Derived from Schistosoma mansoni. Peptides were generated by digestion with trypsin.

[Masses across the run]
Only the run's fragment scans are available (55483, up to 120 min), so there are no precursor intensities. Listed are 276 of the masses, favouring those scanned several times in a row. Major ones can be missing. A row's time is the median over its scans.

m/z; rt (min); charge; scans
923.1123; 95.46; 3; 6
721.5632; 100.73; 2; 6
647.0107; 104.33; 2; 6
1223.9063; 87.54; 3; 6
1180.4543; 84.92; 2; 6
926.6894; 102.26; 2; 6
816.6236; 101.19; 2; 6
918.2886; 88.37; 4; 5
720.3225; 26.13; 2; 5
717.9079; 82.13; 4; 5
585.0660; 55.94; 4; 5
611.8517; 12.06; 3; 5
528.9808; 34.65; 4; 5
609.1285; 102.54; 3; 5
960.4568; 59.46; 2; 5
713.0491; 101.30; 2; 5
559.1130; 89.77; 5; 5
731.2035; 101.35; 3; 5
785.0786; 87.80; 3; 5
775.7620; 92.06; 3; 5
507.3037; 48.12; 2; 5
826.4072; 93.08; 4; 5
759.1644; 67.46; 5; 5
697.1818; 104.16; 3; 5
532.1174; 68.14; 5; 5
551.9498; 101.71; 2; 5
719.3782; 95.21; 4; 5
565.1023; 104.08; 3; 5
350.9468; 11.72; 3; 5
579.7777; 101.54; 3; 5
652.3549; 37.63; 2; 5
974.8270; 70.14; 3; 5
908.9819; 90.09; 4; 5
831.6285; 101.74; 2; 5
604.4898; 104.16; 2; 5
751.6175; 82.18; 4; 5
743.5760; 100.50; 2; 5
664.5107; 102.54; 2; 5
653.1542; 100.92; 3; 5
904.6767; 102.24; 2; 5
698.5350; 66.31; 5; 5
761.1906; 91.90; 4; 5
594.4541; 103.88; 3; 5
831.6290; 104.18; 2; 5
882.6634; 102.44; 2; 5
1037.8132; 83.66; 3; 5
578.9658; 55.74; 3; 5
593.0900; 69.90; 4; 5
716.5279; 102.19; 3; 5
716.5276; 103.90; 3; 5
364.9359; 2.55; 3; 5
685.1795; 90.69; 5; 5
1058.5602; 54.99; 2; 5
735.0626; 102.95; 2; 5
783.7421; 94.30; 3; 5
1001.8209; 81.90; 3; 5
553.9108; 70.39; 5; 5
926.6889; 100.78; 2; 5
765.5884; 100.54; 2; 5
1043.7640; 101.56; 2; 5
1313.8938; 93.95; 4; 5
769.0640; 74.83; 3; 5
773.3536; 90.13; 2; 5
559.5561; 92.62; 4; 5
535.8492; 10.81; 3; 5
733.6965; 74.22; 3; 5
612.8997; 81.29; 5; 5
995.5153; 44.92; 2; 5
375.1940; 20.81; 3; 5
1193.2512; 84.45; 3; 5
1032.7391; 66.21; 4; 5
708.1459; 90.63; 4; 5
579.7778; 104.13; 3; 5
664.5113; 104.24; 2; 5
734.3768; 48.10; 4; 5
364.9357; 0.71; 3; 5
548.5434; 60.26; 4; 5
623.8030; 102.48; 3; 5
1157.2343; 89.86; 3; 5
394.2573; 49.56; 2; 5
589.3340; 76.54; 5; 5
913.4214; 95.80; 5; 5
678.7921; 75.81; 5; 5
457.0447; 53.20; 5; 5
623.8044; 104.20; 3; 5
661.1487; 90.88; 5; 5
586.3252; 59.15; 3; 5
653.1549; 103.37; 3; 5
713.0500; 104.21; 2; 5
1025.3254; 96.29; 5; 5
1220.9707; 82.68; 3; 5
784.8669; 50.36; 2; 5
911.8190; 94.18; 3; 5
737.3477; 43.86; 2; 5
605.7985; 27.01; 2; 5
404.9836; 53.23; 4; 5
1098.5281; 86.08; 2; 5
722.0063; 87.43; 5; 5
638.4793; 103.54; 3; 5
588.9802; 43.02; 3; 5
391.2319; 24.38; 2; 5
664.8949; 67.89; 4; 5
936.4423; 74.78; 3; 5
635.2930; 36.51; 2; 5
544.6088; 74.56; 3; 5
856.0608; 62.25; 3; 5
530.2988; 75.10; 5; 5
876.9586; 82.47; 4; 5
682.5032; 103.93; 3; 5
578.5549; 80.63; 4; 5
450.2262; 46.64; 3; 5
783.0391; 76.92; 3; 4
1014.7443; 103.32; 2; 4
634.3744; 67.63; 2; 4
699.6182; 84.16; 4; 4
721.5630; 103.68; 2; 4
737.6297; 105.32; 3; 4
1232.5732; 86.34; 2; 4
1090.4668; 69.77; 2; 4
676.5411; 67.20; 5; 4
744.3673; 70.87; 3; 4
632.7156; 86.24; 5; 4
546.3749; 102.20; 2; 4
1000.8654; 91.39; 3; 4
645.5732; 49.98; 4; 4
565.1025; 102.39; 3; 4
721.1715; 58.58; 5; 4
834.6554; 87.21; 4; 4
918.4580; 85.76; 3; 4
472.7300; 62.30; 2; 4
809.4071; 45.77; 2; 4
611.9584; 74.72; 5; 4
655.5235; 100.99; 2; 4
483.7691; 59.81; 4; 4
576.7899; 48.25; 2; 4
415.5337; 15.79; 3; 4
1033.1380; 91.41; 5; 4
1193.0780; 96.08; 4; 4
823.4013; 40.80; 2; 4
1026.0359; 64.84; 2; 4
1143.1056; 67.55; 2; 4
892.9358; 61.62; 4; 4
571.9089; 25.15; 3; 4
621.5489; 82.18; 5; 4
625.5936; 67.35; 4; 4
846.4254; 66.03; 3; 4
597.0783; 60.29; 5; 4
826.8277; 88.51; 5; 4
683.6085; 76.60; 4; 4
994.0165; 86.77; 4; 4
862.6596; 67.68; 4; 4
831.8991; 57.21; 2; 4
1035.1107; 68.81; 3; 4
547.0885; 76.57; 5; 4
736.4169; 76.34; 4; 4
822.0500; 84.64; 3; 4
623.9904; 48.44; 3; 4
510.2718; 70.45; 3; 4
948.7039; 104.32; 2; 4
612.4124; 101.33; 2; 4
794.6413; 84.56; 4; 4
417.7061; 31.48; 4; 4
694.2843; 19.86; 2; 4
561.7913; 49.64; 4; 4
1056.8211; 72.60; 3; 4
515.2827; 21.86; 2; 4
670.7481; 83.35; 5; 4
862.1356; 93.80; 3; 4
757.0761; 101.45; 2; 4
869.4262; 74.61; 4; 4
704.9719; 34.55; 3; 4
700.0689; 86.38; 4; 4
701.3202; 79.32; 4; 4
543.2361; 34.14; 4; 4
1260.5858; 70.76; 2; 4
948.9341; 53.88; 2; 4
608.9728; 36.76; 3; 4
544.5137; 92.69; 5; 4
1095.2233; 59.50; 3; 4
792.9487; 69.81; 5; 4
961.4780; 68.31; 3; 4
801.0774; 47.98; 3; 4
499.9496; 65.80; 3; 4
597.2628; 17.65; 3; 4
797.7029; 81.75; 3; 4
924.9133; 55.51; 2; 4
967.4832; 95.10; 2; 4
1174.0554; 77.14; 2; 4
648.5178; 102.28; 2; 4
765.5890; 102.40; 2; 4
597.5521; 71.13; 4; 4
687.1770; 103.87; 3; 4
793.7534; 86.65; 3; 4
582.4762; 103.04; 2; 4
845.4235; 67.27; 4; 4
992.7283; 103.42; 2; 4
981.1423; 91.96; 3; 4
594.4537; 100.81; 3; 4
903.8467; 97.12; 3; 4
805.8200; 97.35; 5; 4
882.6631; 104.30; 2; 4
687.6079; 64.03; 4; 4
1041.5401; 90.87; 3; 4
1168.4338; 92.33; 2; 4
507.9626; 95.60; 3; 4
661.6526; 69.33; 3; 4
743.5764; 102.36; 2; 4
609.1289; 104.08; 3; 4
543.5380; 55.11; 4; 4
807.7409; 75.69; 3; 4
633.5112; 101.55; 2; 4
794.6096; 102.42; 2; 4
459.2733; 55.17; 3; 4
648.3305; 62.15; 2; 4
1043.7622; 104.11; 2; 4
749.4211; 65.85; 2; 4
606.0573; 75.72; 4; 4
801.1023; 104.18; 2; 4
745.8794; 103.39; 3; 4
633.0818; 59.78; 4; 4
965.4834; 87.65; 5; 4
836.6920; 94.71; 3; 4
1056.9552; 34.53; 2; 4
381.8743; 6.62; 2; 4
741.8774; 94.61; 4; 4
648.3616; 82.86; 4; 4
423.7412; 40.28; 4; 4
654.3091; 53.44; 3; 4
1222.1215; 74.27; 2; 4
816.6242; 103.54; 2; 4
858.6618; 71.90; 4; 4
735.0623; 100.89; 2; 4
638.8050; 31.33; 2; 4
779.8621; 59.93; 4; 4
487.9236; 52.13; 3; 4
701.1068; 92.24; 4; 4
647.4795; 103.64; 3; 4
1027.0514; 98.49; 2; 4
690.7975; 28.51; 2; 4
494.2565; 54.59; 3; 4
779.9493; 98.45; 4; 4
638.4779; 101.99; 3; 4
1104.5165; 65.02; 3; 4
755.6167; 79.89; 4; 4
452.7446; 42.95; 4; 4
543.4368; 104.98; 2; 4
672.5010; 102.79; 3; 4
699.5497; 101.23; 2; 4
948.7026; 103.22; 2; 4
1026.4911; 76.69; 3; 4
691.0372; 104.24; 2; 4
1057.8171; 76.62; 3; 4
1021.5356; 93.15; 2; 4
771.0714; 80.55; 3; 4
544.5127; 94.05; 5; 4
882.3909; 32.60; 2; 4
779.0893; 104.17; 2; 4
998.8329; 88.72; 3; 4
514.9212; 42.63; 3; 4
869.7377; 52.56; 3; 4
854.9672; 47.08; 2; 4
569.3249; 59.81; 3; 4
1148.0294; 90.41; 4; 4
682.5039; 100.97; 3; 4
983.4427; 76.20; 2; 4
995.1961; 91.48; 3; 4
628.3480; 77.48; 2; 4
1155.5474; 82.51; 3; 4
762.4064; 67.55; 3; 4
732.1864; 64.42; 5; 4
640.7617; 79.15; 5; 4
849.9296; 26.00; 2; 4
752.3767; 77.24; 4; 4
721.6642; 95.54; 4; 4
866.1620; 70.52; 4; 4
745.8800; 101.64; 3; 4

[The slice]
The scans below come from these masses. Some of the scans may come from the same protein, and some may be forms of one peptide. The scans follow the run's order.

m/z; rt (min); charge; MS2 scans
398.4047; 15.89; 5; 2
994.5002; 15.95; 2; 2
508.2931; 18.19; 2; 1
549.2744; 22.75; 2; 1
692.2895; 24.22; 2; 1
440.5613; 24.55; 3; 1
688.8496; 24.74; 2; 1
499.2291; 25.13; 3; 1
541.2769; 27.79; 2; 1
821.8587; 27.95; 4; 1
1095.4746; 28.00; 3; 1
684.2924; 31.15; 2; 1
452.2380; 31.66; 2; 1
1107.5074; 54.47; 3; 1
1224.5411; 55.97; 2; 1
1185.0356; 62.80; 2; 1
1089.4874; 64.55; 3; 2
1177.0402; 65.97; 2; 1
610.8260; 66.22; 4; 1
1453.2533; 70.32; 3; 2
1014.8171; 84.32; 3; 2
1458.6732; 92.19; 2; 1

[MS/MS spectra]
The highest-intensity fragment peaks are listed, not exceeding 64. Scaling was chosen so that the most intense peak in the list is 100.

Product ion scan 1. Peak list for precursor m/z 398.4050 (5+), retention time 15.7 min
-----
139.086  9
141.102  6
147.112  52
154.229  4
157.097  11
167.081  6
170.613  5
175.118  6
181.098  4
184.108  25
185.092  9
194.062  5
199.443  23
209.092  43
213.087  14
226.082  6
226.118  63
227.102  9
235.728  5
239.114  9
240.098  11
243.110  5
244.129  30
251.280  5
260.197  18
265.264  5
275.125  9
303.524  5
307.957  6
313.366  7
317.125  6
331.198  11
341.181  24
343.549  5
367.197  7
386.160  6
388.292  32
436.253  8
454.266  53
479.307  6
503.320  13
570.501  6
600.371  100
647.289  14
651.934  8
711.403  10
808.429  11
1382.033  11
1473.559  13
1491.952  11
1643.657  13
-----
Peak labels: y1 = 147.11, PS-CO internal = 157.10, PS-H2O internal = 167.08, PS internal = 185.09, PD internal = 213.09, b2-H2O = 226.12, b2-NH3 = 227.10, TH internal = 239.11, QN internal = 243.11, b2 = 244.13, y2 = 260.20, HH internal = 275.13, b3 = 341.18, y3 = 388.29, PDKL internal = 454.27, y4 = 503.32, y5 = 600.37, PSSTHH internal = 647.29, y6-NH3 = 711.40
Assignment: DKPSSTHHQQNQPDKLK (high)

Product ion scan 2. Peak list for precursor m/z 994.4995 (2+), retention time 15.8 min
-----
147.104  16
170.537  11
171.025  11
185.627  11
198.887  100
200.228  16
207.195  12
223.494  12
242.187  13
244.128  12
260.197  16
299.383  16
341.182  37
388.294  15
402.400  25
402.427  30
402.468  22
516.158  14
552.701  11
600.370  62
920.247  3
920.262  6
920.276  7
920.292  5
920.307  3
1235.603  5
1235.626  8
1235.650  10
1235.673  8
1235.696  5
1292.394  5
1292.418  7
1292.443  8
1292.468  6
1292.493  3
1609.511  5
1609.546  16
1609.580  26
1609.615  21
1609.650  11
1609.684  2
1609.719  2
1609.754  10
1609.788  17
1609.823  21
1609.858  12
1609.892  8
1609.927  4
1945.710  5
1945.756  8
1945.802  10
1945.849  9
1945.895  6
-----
Same neutral mass as scan 1, at another charge and at about the same time. Shared peaks include that scan's b2, b3, y2, y3 and y5.
Peak labels: y2-H2O = 242.19, b2 = 244.13, y2 = 260.20, b3 = 341.18, y3 = 388.29, y5 = 600.37, y10 = 1235.65
Assignment: DKPSSTHHQQNQPDKLK (high)

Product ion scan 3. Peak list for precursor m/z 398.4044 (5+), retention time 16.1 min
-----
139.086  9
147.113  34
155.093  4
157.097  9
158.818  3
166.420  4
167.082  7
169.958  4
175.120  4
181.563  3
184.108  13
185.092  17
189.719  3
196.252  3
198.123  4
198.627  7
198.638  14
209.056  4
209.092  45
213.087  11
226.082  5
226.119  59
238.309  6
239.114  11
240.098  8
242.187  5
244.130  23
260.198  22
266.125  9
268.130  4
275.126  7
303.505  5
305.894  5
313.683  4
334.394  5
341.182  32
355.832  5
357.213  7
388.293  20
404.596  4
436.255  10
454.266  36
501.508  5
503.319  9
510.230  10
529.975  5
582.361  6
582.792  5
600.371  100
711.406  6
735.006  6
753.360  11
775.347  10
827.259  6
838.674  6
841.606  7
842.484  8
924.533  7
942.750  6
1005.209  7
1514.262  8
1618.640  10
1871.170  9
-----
The same neutral mass as scan 2, in a different charge state and at about the same time. Recurring here: that scan's b2, b3, y2, y3 and y5.
Peak labels: y1 = 147.11, PS-CO internal = 157.10, PS-H2O internal = 167.08, PS internal = 185.09, PD internal = 213.09, b2-H2O = 226.12, TH internal = 239.11, y2-H2O = 242.19, b2 = 244.13, y2 = 260.20, HQ internal = 266.13, HH internal = 275.13, b3 = 341.18, DKL internal = 357.21, y3 = 388.29, PDKL internal = 454.27, y4 = 503.32, PSSTH internal = 510.23, y5-H2O = 582.36, y5 = 600.37, y6-NH3 = 711.41, b7 = 753.36, y7 = 842.48
Assignment: DKPSSTHHQQNQPDKLK (very high)

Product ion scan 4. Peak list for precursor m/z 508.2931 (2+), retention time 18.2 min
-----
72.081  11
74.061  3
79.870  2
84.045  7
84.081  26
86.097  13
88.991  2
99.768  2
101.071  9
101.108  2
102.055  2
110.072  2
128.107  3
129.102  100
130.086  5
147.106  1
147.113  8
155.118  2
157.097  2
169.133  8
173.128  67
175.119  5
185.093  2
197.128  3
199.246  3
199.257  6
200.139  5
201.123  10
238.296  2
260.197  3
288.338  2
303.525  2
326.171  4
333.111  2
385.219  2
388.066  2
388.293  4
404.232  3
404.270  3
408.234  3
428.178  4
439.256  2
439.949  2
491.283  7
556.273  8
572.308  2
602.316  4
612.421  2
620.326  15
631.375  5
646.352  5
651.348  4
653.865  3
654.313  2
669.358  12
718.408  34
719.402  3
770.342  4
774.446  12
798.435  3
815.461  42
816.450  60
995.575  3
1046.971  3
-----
Peak labels: immonium V = 72.08, a1 = 74.06, immonium Q-NH3 = 84.05, immonium K-NH3 = 84.08, immonium L/I = 86.10, immonium Q = 101.07, immonium K = 101.11, y1-H2O = 129.10, y1-NH3 = 130.09, y1 = 147.11, a2 = 173.13, b2 = 201.12, y2 = 260.20, y3 = 388.29, y7++ = 408.23, PSQD internal = 428.18, PSQDK internal = 556.27, y5 = 631.38, PSQDKL internal = 669.36, y6 = 718.41, y7-NH3 = 798.44, y7 = 815.46
Assignment: TVPSQDKLK (very high)

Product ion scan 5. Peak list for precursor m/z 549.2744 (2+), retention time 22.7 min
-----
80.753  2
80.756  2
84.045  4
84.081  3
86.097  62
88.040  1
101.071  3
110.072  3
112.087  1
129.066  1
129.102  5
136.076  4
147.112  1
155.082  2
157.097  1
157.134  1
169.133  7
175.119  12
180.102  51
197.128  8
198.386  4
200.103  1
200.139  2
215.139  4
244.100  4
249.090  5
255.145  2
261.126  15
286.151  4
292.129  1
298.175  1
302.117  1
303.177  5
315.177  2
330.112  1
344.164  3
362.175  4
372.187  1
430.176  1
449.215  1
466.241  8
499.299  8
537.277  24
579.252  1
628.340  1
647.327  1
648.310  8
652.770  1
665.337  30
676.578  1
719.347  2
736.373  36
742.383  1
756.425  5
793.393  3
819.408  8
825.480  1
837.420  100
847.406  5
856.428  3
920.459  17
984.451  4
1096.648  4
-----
Peak labels: immonium Q-NH3 = 84.05, immonium L/I = 86.10, immonium Q = 101.07, immonium R-NH3 = 112.09, immonium Y = 136.08, y1 = 175.12, b2-CH4SO = 197.13, AQ internal = 200.10, M(+15.99)T internal = 249.09, b2 = 261.13, y2-NH3 = 286.15, YQ internal = 292.13, b3-CH4SO = 298.18, y2 = 303.18, b3-H2O = 344.16, b3 = 362.18, TAQA internal = 372.19, y3-NH3 = 449.22, y3 = 466.24, y4 = 537.28, y5-NH3 = 648.31, y5 = 665.34, y6-NH3 = 719.35, y6 = 736.37, y7-H2O = 819.41, y7 = 837.42, y8-CH4SO = 920.46, y8 = 984.45
Assignment: IM(+15.99)TAQAYQR (very high)

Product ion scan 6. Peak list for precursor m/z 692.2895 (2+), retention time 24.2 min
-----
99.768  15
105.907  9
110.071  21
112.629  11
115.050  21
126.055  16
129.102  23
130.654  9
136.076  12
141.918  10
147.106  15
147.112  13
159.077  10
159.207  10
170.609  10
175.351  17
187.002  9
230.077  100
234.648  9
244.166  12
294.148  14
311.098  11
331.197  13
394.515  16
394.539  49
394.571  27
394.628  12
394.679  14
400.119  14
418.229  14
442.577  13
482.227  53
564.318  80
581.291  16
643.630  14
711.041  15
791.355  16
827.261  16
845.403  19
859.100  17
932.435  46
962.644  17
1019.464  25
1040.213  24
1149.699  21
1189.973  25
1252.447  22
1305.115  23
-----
Peak labels: b2 = 115.05, y1-H2O = 129.10, immonium Y = 136.08, y1 = 147.11, b3 = 230.08, y2 = 294.15, y3-CH4SO = 331.20, y4-CH4SO = 418.23, y4 = 482.23, y5-CH4SO = 581.29, y7-CH4SO = 845.40, y8-CH4SO = 932.44, y9-CH4SO = 1019.46
Assignment: GGDASSTYYSTM(+15.99)K (high)

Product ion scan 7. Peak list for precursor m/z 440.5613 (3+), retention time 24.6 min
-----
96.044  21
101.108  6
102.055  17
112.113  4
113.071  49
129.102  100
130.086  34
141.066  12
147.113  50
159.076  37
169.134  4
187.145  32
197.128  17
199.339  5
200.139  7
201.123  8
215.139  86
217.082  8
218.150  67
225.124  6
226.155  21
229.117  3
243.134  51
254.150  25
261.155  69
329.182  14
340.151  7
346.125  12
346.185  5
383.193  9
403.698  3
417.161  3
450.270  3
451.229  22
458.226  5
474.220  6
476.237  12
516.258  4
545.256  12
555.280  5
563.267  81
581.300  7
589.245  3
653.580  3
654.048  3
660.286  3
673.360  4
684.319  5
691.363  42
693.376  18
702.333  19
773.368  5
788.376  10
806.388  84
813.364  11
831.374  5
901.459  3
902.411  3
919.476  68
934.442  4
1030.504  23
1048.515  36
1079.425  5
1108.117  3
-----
Peak labels: immonium K = 101.11, immonium E = 102.06, y1-H2O = 129.10, y1-NH3 = 130.09, b2-H2O = 141.07, y1 = 147.11, b2 = 159.08, TI-CO internal = 187.15, TI-H2O internal = 197.13, y2-H2O = 200.14, y2-NH3 = 201.12, TI internal = 215.14, SE internal = 217.08, y2 = 218.15, IE-H2O internal = 225.12, LD internal = 229.12, IE internal = 243.13, b3-H2O = 254.15, y3-H2O = 329.18, SEE internal = 346.13, y6++ = 346.19, b4-H2O = 383.19, y7++ = 403.70, SEEA internal = 417.16, y4-H2O = 458.23, KSEE internal = 474.22, y4 = 476.24, y5-H2O = 545.26, y5 = 563.27, y10++ = 581.30, y6 = 691.36, y7-H2O = 788.38, y7 = 806.39, y8-H2O = 901.46, y8 = 919.48, y9-H2O = 1030.50, y9 = 1048.52
Assignment: GTIELDKSEEAK (very high)

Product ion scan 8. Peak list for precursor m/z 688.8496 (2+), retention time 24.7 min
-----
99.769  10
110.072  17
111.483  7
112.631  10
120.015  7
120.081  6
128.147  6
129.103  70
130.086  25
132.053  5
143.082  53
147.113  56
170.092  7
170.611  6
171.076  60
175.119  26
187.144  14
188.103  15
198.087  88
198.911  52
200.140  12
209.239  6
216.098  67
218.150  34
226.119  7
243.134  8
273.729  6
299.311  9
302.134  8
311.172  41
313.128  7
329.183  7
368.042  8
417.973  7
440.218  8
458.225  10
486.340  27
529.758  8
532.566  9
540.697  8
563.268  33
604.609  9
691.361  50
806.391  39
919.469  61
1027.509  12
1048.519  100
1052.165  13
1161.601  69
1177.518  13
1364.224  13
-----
Compared with scan 7, this peptide measures about 57.02 Da heavier. Recurring here: scan 7's y1, y2, y5, y6, y7, y8 and y9. Moved by the same mass: scan 7's b2 to 216.10.
Peak labels: y1-H2O = 129.10, y1-NH3 = 130.09, y1 = 147.11, a2 = 188.10, b2-H2O = 198.09, y2-H2O = 200.14, b2 = 216.10, y2 = 218.15, IE internal = 243.13, b3-H2O = 311.17, b3 = 329.18, b4-H2O = 440.22, b4 = 458.23, y5 = 563.27, y6 = 691.36, y7 = 806.39, y8 = 919.47, y9 = 1048.52, y10 = 1161.60
Assignment: (+57.02)-GTIELDKSEEAK (low)

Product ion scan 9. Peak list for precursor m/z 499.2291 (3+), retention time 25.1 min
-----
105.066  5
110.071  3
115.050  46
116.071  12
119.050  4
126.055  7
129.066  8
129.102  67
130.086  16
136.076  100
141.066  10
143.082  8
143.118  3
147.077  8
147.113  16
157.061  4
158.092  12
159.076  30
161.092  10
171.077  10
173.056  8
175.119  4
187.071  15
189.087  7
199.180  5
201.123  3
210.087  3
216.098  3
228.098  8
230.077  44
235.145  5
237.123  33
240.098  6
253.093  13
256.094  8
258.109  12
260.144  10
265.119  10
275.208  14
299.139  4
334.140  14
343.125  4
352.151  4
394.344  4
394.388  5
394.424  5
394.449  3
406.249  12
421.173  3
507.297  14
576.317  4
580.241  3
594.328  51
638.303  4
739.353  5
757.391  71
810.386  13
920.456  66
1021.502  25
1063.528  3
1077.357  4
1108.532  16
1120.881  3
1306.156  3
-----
Relative to scan 6, the neutral mass is about 112.10 Da heavier. Shared peaks include scan 6's b2, b3 and y1. Shifted by that mass: scan 6's y2 to 406.25 (y3 here), y4 to 594.33 (y5 here).
Peak labels: b2 = 115.05, y1-H2O = 129.10, y1-NH3 = 130.09, immonium Y = 136.08, AS-H2O internal = 141.07, y1 = 147.11, AS internal = 159.08, ST-CO internal = 161.09, ST-H2O internal = 171.08, GD internal = 173.06, DA internal = 187.07, ST internal = 189.09, b3 = 230.08, TY-CO internal = 237.12, MK internal = 260.14, TY internal = 265.12, y2 = 275.21, STY-H2O internal = 334.14, STY internal = 352.15, y3 = 406.25, y4 = 507.30, y5-H2O = 576.32, y5 = 594.33, y6 = 757.39, y7 = 920.46, y8 = 1021.50, y9 = 1108.53
Assignment: GGDASSTYYSTMKK (very high)

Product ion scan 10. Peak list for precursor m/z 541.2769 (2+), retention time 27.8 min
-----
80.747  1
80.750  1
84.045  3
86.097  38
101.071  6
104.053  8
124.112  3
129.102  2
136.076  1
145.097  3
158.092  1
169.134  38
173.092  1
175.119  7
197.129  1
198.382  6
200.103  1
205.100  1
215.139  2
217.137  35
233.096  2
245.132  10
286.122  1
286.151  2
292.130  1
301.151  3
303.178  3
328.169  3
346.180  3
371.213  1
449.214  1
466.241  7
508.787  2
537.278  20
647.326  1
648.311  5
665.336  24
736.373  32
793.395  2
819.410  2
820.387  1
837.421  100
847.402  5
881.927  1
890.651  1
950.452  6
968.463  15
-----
Against scan 5, the neutral mass is about 16.00 Da lighter. Shared peaks include that scan's y1, y2, y3, y4, y5, y6 and y7. Shifted by that mass: scan 5's b2 to 245.13, b3 to 346.18, y8 to 968.46.
Peak labels: immonium Q-NH3 = 84.05, immonium L/I = 86.10, immonium Q = 101.07, immonium M = 104.05, immonium Y = 136.08, TA-CO internal = 145.10, y1-NH3 = 158.09, TA internal = 173.09, y1 = 175.12, AQ internal = 200.10, MT-CO internal = 205.10, a2 = 217.14, MT internal = 233.10, b2 = 245.13, y2-NH3 = 286.15, YQ internal = 292.13, TAQ internal = 301.15, y2 = 303.18, b3-H2O = 328.17, b3 = 346.18, y3-NH3 = 449.21, y3 = 466.24, y4 = 537.28, y5-NH3 = 648.31, y5 = 665.34, y6 = 736.37, y7-H2O = 819.41, y7 = 837.42, y8-H2O = 950.45, y8 = 968.46
Assignment: IMTAQAYQR (very high)

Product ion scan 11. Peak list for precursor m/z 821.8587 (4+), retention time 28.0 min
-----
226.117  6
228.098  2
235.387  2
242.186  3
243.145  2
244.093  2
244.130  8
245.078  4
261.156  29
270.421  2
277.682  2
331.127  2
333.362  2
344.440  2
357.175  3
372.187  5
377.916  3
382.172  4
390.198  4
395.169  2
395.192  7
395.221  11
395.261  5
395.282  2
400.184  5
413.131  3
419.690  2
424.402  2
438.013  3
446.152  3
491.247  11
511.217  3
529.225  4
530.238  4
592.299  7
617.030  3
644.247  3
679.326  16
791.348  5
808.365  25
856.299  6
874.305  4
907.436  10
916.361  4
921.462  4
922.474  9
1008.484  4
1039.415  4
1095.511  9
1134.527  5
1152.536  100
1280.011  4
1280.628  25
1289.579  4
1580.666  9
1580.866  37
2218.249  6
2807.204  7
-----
Peak labels: LK internal = 242.19, y2-H2O = 243.15, DQ internal = 244.09, y2-NH3 = 244.13, ED internal = 245.08, y2 = 261.16, NSE internal = 331.13, DQL internal = 357.18, y3-H2O = 372.19, b4-H2O = 382.17, y3 = 390.20, b4 = 400.18, NSED internal = 446.15, y4 = 491.25, b5-H2O = 511.22, b5 = 529.23, y5 = 592.30, b6 = 644.25, y6 = 679.33, y7-NH3 = 791.35, y7 = 808.37, b8-H2O = 856.30, b8 = 874.31, y8 = 907.44, y9 = 1008.48, y10 = 1095.51, y11-H2O = 1134.53, y11 = 1152.54, y12 = 1280.63
Assignment: TPNSEDDDSKGEEDEDQLKGSTVESTTENK (very high)

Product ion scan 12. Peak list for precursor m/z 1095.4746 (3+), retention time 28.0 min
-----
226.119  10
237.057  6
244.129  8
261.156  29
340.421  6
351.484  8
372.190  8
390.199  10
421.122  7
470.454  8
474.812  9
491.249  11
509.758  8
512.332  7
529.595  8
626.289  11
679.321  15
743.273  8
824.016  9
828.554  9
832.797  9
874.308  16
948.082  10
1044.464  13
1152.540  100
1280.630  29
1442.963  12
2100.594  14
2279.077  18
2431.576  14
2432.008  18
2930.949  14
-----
Same neutral mass as scan 11, at another charge and at about the same time. Shared peaks include that scan's b8, y2, y3, y4, y6, y11 and y12.
Peak labels: y2-NH3 = 244.13, y2 = 261.16, y3-H2O = 372.19, y3 = 390.20, y4 = 491.25, y6 = 679.32, b8 = 874.31, y11 = 1152.54, y12 = 1280.63
Assignment: TPNSEDDDSKGEEDEDQLKGSTVESTTENK (low)

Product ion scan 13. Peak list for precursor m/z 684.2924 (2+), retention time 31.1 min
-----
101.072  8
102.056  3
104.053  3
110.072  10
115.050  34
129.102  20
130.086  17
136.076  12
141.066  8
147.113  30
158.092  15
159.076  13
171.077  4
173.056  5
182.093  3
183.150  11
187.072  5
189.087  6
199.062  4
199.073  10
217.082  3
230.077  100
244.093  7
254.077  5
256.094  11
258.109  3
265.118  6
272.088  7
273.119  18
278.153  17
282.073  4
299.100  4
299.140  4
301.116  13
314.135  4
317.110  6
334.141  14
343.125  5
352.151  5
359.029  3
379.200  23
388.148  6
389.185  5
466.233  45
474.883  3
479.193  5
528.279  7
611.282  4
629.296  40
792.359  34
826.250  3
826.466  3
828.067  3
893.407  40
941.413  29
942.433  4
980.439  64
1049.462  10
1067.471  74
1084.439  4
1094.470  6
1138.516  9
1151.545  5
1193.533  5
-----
Relative to scan 6, this peptide measures about 15.99 Da lighter. Shared peaks include that scan's b2, b3 and y1. Shifted by that mass: that scan's y2 to 278.15, y4 to 466.23.
Peak labels: immonium M = 104.05, b2 = 115.05, y1-H2O = 129.10, y1-NH3 = 130.09, immonium Y = 136.08, AS-H2O internal = 141.07, y1 = 147.11, AS internal = 159.08, ST-H2O internal = 171.08, GD internal = 173.06, DA internal = 187.07, ST internal = 189.09, b3 = 230.08, GDA internal = 244.09, TY internal = 265.12, a4 = 273.12, y2 = 278.15, b4 = 301.12, STY-H2O internal = 334.14, STY internal = 352.15, y3 = 379.20, b5 = 388.15, y4 = 466.23, y5-H2O = 611.28, y5 = 629.30, y6 = 792.36, y7 = 893.41, y8 = 980.44, y9-H2O = 1049.46, y9 = 1067.47, y10 = 1138.52
Assignment: GGDASSTYYSTMK (very high)

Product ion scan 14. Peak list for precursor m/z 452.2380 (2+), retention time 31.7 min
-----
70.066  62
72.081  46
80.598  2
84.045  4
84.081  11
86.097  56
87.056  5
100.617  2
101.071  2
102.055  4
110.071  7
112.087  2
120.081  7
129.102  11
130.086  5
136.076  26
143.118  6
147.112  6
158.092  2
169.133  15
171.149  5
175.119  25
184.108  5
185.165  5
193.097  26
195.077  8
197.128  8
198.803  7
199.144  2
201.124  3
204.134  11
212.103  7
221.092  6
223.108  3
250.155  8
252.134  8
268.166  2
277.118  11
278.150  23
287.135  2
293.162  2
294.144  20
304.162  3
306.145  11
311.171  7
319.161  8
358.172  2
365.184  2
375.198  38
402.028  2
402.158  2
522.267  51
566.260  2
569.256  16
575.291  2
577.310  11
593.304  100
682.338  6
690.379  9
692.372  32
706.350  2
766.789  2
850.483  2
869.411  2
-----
Peak labels: immonium P = 70.07, immonium V = 72.08, immonium E-H2O = 84.05, a1 = 87.06, immonium E = 102.06, immonium R-NH3 = 112.09, immonium F = 120.08, y1-NH3 = 158.09, PV-CO internal = 169.13, y1 = 175.12, a2 = 184.11, b2-NH3 = 195.08, PV internal = 197.13, b2 = 212.10, PVA internal = 268.17, y2-NH3 = 287.14, b3-H2O = 293.16, b3-NH3 = 294.14, y2 = 304.16, b3 = 311.17, y3-NH3 = 358.17, b4-NH3 = 365.18, y3 = 375.20, y4 = 522.27, y5-H2O = 575.29, y5 = 593.30, y6 = 692.37
Assignment: NPVAFAER (very high)

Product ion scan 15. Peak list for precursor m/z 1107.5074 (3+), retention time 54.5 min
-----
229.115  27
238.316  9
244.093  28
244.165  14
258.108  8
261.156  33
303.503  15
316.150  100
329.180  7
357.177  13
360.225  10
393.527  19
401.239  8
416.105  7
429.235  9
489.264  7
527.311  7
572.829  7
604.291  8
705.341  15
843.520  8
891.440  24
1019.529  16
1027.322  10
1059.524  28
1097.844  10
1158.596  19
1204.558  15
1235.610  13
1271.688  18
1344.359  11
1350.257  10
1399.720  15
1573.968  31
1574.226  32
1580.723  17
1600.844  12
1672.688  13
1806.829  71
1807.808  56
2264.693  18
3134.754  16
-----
Peak labels: y2 = 261.16, b3 = 316.15, IDQ internal = 357.18, y3 = 360.23, a4 = 401.24, b4 = 429.24, y4 = 489.26, y5 = 604.29, y6 = 705.34, y8 = 891.44, y9 = 1019.53, y11 = 1235.61, y14 = 1580.72, y16 = 1806.83
Assignment: SLDIDQNELLDEEPETDESEKSVTDEVNK (high)

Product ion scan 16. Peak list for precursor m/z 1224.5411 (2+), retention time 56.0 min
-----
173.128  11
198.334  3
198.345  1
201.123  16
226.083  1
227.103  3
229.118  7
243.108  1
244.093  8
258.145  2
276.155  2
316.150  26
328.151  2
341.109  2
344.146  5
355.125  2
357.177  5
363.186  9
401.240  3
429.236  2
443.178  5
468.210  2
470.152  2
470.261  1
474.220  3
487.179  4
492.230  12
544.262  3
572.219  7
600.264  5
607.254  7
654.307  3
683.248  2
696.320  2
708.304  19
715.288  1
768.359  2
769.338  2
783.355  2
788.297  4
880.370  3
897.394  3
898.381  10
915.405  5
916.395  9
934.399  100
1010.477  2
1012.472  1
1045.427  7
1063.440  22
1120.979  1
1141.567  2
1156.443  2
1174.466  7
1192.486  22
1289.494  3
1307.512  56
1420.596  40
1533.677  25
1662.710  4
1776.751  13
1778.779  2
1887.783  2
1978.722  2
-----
Compared with scan 15, this peptide measures about 872.43 Da lighter. Recurring here: scan 15's b3 and b4. Moved by the same mass: that scan's y11 to 363.19 (y3 here), y14 to 708.30 (y6 here), y16 to 934.40 (y8 here).
Peak labels: a2 = 173.13, b2 = 201.12, EP internal = 227.10, LD internal = 229.12, QN internal = 243.11, DQ internal = 244.09, y2-H2O = 258.15, y2 = 276.16, b3 = 316.15, PET internal = 328.15, DID internal = 344.15, IDQ internal = 357.18, y3 = 363.19, a4 = 401.24, b4 = 429.24, PETD internal = 443.18, NELL internal = 470.26, y4-H2O = 474.22, DQNE internal = 487.18, y4 = 492.23, b5 = 544.26, PETDE internal = 572.22, y5 = 607.25, b6-H2O = 654.31, y6 = 708.30, b7-H2O = 768.36, b7-NH3 = 769.34, y15-NH3++ = 880.37, b8-H2O = 897.39, b8-NH3 = 898.38, b8 = 915.41, y8-H2O = 916.40, y8 = 934.40, b9-H2O = 1010.48, y9-H2O = 1045.43, y9 = 1063.44, b10 = 1141.57, y10-H2O = 1174.47, y10 = 1192.49, y11-H2O = 1289.49, y11 = 1307.51, y12 = 1420.60, y13 = 1533.68, y14 = 1662.71, y15 = 1776.75, y16-NH3 = 1887.78
Assignment: SLDIDQNELLDEEPETDESEK (very high)

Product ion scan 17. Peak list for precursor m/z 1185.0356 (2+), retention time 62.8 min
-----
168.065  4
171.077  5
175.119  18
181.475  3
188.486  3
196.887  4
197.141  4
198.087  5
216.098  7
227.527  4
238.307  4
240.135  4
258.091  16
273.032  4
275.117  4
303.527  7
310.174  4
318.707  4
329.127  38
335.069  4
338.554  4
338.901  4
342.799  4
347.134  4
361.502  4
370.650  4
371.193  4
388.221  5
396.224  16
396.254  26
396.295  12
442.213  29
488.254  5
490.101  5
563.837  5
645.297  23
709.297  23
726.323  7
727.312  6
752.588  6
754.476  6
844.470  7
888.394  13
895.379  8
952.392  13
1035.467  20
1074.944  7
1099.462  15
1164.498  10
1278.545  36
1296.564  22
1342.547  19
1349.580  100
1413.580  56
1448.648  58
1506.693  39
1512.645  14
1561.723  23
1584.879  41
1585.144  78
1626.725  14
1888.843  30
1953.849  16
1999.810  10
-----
Peak labels: y1 = 175.12, y6-CH4SO = 645.30, y6 = 709.30, b7-H2O = 726.32, b7-NH3 = 727.31, y8-CH4SO = 888.39, y7 = 895.38, y8 = 952.39, y9-CH4SO = 1035.47, y9 = 1099.46, y10-CH4SO = 1164.50, y11-CH4SO = 1278.55, y11 = 1342.55, y12-CH4SO = 1349.58, y12 = 1413.58, y13-CH4SO = 1448.65, y13 = 1512.65, y17 = 1953.85
Assignment: LSNTPC(+57.02)ALVANEFGWSGNM(+15.99)ER (high)

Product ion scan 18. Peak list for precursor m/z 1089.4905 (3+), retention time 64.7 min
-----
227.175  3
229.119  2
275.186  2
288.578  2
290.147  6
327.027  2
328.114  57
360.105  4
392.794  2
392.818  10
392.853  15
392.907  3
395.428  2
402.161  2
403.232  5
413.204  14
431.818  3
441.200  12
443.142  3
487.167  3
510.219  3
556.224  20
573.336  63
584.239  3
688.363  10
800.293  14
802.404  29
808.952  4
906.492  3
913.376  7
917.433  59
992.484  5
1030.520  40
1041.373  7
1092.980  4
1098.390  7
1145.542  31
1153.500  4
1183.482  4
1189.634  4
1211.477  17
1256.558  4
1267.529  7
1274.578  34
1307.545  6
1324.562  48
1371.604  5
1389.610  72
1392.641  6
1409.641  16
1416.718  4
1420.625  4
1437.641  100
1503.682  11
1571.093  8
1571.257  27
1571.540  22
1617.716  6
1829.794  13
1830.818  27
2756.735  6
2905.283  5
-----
Peak labels: b2 = 227.18, DI internal = 229.12, y2 = 290.15, PDD internal = 328.11, DED internal = 360.11, y3 = 403.23, IPDD internal = 441.20, PDDID internal = 556.22, y5 = 573.34, y6 = 688.36, y7 = 802.40, y8 = 917.43, b9 = 992.48, y9 = 1030.52, y10 = 1145.54, y11-H2O = 1256.56, b11 = 1267.53, y11 = 1274.58, b12-NH3 = 1307.55, b12 = 1324.56, y12-H2O = 1371.60, y12 = 1389.61, a13 = 1409.64, b13-NH3 = 1420.63, b13 = 1437.64, y14 = 1617.72, y16 = 1829.79
Assignment: IIGNINDHDC(+57.02)DGIPDDIDEDIDNDGLLDR (high)

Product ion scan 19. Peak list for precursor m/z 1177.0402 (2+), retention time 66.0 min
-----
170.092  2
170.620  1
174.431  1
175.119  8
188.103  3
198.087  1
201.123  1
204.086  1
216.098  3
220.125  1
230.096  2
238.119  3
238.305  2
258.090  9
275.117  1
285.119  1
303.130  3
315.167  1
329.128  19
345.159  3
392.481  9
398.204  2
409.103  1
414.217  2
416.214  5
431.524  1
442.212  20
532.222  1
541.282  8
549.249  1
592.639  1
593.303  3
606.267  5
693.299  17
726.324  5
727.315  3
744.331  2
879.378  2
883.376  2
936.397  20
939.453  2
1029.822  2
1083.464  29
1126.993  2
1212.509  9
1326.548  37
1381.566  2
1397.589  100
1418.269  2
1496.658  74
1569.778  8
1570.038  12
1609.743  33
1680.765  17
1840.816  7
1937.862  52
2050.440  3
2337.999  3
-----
Relative to scan 17, the neutral mass is about 15.99 Da lighter. Recurring here: that scan's y1. Shifted by that mass: that scan's y6 to 693.30, y7 to 879.38, y8 to 936.40, y9 to 1083.46, y11 to 1326.55.
Peak labels: y1 = 175.12, NT-CO internal = 188.10, NT-H2O internal = 198.09, b2 = 201.12, NT internal = 216.10, PC(+57.02)-CO internal = 230.10, PC(+57.02) internal = 258.09, SNT-H2O internal = 285.12, SNT internal = 303.13, b3 = 315.17, PC(+57.02)A internal = 329.13, C(+57.02)AL internal = 345.16, b4-H2O = 398.20, b4 = 416.21, PC(+57.02)AL internal = 442.21, y4-NH3 = 532.22, PC(+57.02)ALV internal = 541.28, y4 = 549.25, y5 = 606.27, y6 = 693.30, b7-H2O = 726.32, b7 = 744.33, y7 = 879.38, y8 = 936.40, b9-NH3 = 939.45, y9 = 1083.46, y10 = 1212.51, y11 = 1326.55, y12 = 1397.59, y13 = 1496.66, y14 = 1609.74, y15 = 1680.77, y16 = 1840.82, y17 = 1937.86
Assignment: LSNTPC(+57.02)ALVANEFGWSGNMER (very high)

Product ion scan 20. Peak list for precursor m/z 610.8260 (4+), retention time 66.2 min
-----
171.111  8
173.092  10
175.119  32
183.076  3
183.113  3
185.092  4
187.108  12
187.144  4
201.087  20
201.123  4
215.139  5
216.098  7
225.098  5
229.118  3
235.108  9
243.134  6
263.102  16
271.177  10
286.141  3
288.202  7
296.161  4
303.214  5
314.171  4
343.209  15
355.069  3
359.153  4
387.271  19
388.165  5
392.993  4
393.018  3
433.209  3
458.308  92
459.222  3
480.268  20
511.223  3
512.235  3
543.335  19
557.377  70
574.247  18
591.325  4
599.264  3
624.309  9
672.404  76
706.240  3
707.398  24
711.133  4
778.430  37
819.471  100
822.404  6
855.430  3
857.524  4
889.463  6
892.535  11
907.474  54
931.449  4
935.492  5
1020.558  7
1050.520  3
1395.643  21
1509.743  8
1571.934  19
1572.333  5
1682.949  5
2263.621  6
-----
Peak labels: VA internal = 171.11, TA internal = 173.09, y1 = 175.12, IS-H2O internal = 183.11, TI-CO internal = 187.14, IS internal = 201.12, TI internal = 215.14, b2 = 216.10, SH internal = 225.10, FD-CO internal = 235.11, FD internal = 263.10, y2-NH3 = 271.18, DVA internal = 286.14, y2 = 288.20, KDD internal = 359.15, y3 = 387.27, FDVA internal = 433.21, y4 = 458.31, b4 = 459.22, y5 = 557.38, b5 = 574.25, y6 = 672.40, y14++ = 778.43, y7 = 819.47, b13 = 1395.64
Assignment: TNKDDPTISHTANLLFDVAVLR (very high)

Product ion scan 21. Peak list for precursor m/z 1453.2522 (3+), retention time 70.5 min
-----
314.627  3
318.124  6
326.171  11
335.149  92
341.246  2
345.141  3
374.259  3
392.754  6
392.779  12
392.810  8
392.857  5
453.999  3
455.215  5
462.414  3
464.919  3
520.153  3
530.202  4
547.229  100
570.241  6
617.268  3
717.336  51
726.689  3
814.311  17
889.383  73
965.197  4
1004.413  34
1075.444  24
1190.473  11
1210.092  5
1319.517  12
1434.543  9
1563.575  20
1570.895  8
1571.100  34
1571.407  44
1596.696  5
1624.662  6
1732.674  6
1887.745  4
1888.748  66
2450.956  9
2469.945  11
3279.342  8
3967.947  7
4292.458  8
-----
Peak labels: y2-NH3 = 318.12, IPD internal = 326.17, y2 = 335.15, b3 = 345.14, PDIE internal = 455.22, y4-NH3 = 530.20, y4 = 547.23, PDIED internal = 570.24, y6 = 717.34, y8 = 889.38, y9 = 1004.41, y10 = 1075.44, y11 = 1190.47, y12 = 1319.52, y13 = 1434.54, y14 = 1563.58, b14 = 1596.70, y17 = 1888.75
Assignment: TQDSDWDGLLNHVDEDDDNDGIPDIEDEDAN(+0.98)GDGIPDC(+57.02)R (high)

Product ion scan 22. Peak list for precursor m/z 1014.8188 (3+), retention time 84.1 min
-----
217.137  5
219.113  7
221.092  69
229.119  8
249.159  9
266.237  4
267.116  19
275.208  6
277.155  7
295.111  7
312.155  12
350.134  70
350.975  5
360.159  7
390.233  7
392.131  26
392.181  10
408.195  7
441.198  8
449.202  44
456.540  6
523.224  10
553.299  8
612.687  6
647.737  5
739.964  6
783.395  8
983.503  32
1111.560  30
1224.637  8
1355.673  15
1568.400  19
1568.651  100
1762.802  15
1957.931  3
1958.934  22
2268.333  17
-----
Peak labels: b2 = 221.09, EV internal = 229.12, YM-CO internal = 267.12, y2 = 275.21, y4++ = 277.16, YM internal = 295.11, DPV internal = 312.16, b3 = 350.13, MID internal = 360.16, y3 = 390.23, YEV internal = 392.18, IYM internal = 408.20, PVDE internal = 441.20, b4 = 449.20, YMID internal = 523.22, y4 = 553.30, y6 = 783.40, y8 = 983.50, y9 = 1111.56, y10 = 1224.64, y11 = 1355.67, y14 = 1762.80, y16 = 1958.93
Assignment: GYEVIYMIDPVDEYMLQSLTEYDKK (very high)

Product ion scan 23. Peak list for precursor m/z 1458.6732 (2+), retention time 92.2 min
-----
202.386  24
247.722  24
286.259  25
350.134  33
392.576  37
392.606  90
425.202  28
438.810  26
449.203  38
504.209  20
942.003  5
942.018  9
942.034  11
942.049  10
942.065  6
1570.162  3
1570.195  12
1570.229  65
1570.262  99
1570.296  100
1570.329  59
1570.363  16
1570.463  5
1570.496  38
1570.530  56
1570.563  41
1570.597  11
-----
Peak labels: b3 = 350.13, y3 = 425.20, b4 = 449.20
Assignment: GYEVIYMIDPVDEYMLQSLTEYDK isolated at M+2 (very low)

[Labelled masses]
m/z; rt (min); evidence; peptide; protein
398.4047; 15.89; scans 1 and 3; DKPSSTHHQQNQPDKLK; HATPase_c domain-containing protein (A0A5K4FAB9)
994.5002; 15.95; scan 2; DKPSSTHHQQNQPDKLK; HATPase_c domain-containing protein (A0A5K4FAB9)
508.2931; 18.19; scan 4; TVPSQDKLK; HATPase_c domain-containing protein (A0A5K4FAB9)
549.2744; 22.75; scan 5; IM(+15.99)TAQAYQR; HATPase_c domain-containing protein (A0A5K4FAB9)
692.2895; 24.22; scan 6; GGDASSTYYSTM(+15.99)K; HATPase_c domain-containing protein (A0A5K4FAB9)
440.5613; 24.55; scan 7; GTIELDKSEEAK; HATPase_c domain-containing protein (A0A5K4FAB9)
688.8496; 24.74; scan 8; (+57.02)-GTIELDKSEEAK (uncertain); HATPase_c domain-containing protein (A0A5K4FAB9), if the peptide is right
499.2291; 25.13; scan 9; GGDASSTYYSTMKK; HATPase_c domain-containing protein (A0A5K4FAB9)
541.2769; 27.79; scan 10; IMTAQAYQR; HATPase_c domain-containing protein (A0A5K4FAB9)
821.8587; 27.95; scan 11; TPNSEDDDSKGEEDEDQLKGSTVESTTENK; HATPase_c domain-containing protein (A0A5K4FAB9)
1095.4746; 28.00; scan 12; TPNSEDDDSKGEEDEDQLKGSTVESTTENK (uncertain); HATPase_c domain-containing protein (A0A5K4FAB9), if the peptide is right
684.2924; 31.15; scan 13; GGDASSTYYSTMK; HATPase_c domain-containing protein (A0A5K4FAB9)
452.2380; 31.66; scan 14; NPVAFAER; HATPase_c domain-containing protein (A0A5K4FAB9)
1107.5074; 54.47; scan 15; SLDIDQNELLDEEPETDESEKSVTDEVNK; HATPase_c domain-containing protein (A0A5K4FAB9)
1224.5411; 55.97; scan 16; SLDIDQNELLDEEPETDESEK; HATPase_c domain-containing protein (A0A5K4FAB9)
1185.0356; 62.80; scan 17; LSNTPC(+57.02)ALVANEFGWSGNM(+15.99)ER; HATPase_c domain-containing protein (A0A5K4FAB9)
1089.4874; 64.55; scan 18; IIGNINDHDC(+57.02)DGIPDDIDEDIDNDGLLDR; HATPase_c domain-containing protein (A0A5K4FAB9)
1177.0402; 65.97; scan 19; LSNTPC(+57.02)ALVANEFGWSGNMER; HATPase_c domain-containing protein (A0A5K4FAB9)
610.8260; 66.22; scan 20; TNKDDPTISHTANLLFDVAVLR; HATPase_c domain-containing protein (A0A5K4FAB9)
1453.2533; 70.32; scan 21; TQDSDWDGLLNHVDEDDDNDGIPDIEDEDAN(+0.98)GDGIPDC(+57.02)R; HATPase_c domain-containing protein (A0A5K4FAB9)
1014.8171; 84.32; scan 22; GYEVIYMIDPVDEYMLQSLTEYDKK; HATPase_c domain-containing protein (A0A5K4FAB9)
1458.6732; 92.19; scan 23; GYEVIYMIDPVDEYMLQSLTEYDK isolated at M+2 (only a guess); HATPase_c domain-containing protein (A0A5K4FAB9), if the peptide is right

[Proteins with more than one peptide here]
- Scans 1, 2, 3, 4, 5, 6, 7, 9, 10, 11, 13, 14, 15, 16, 17, 18, 19, 20, 21 and 22: 15 peptides of HATPase_c domain-containing protein (A0A5K4FAB9). These scans cover residues 554-578, 586-597, 631-674, 694-715, 722-729, 737-765, 963-992, 1328-1344, 1366-1374 and 1395-1462 of its 2600 residues. Scans 8, 12 and 23 may belong here too.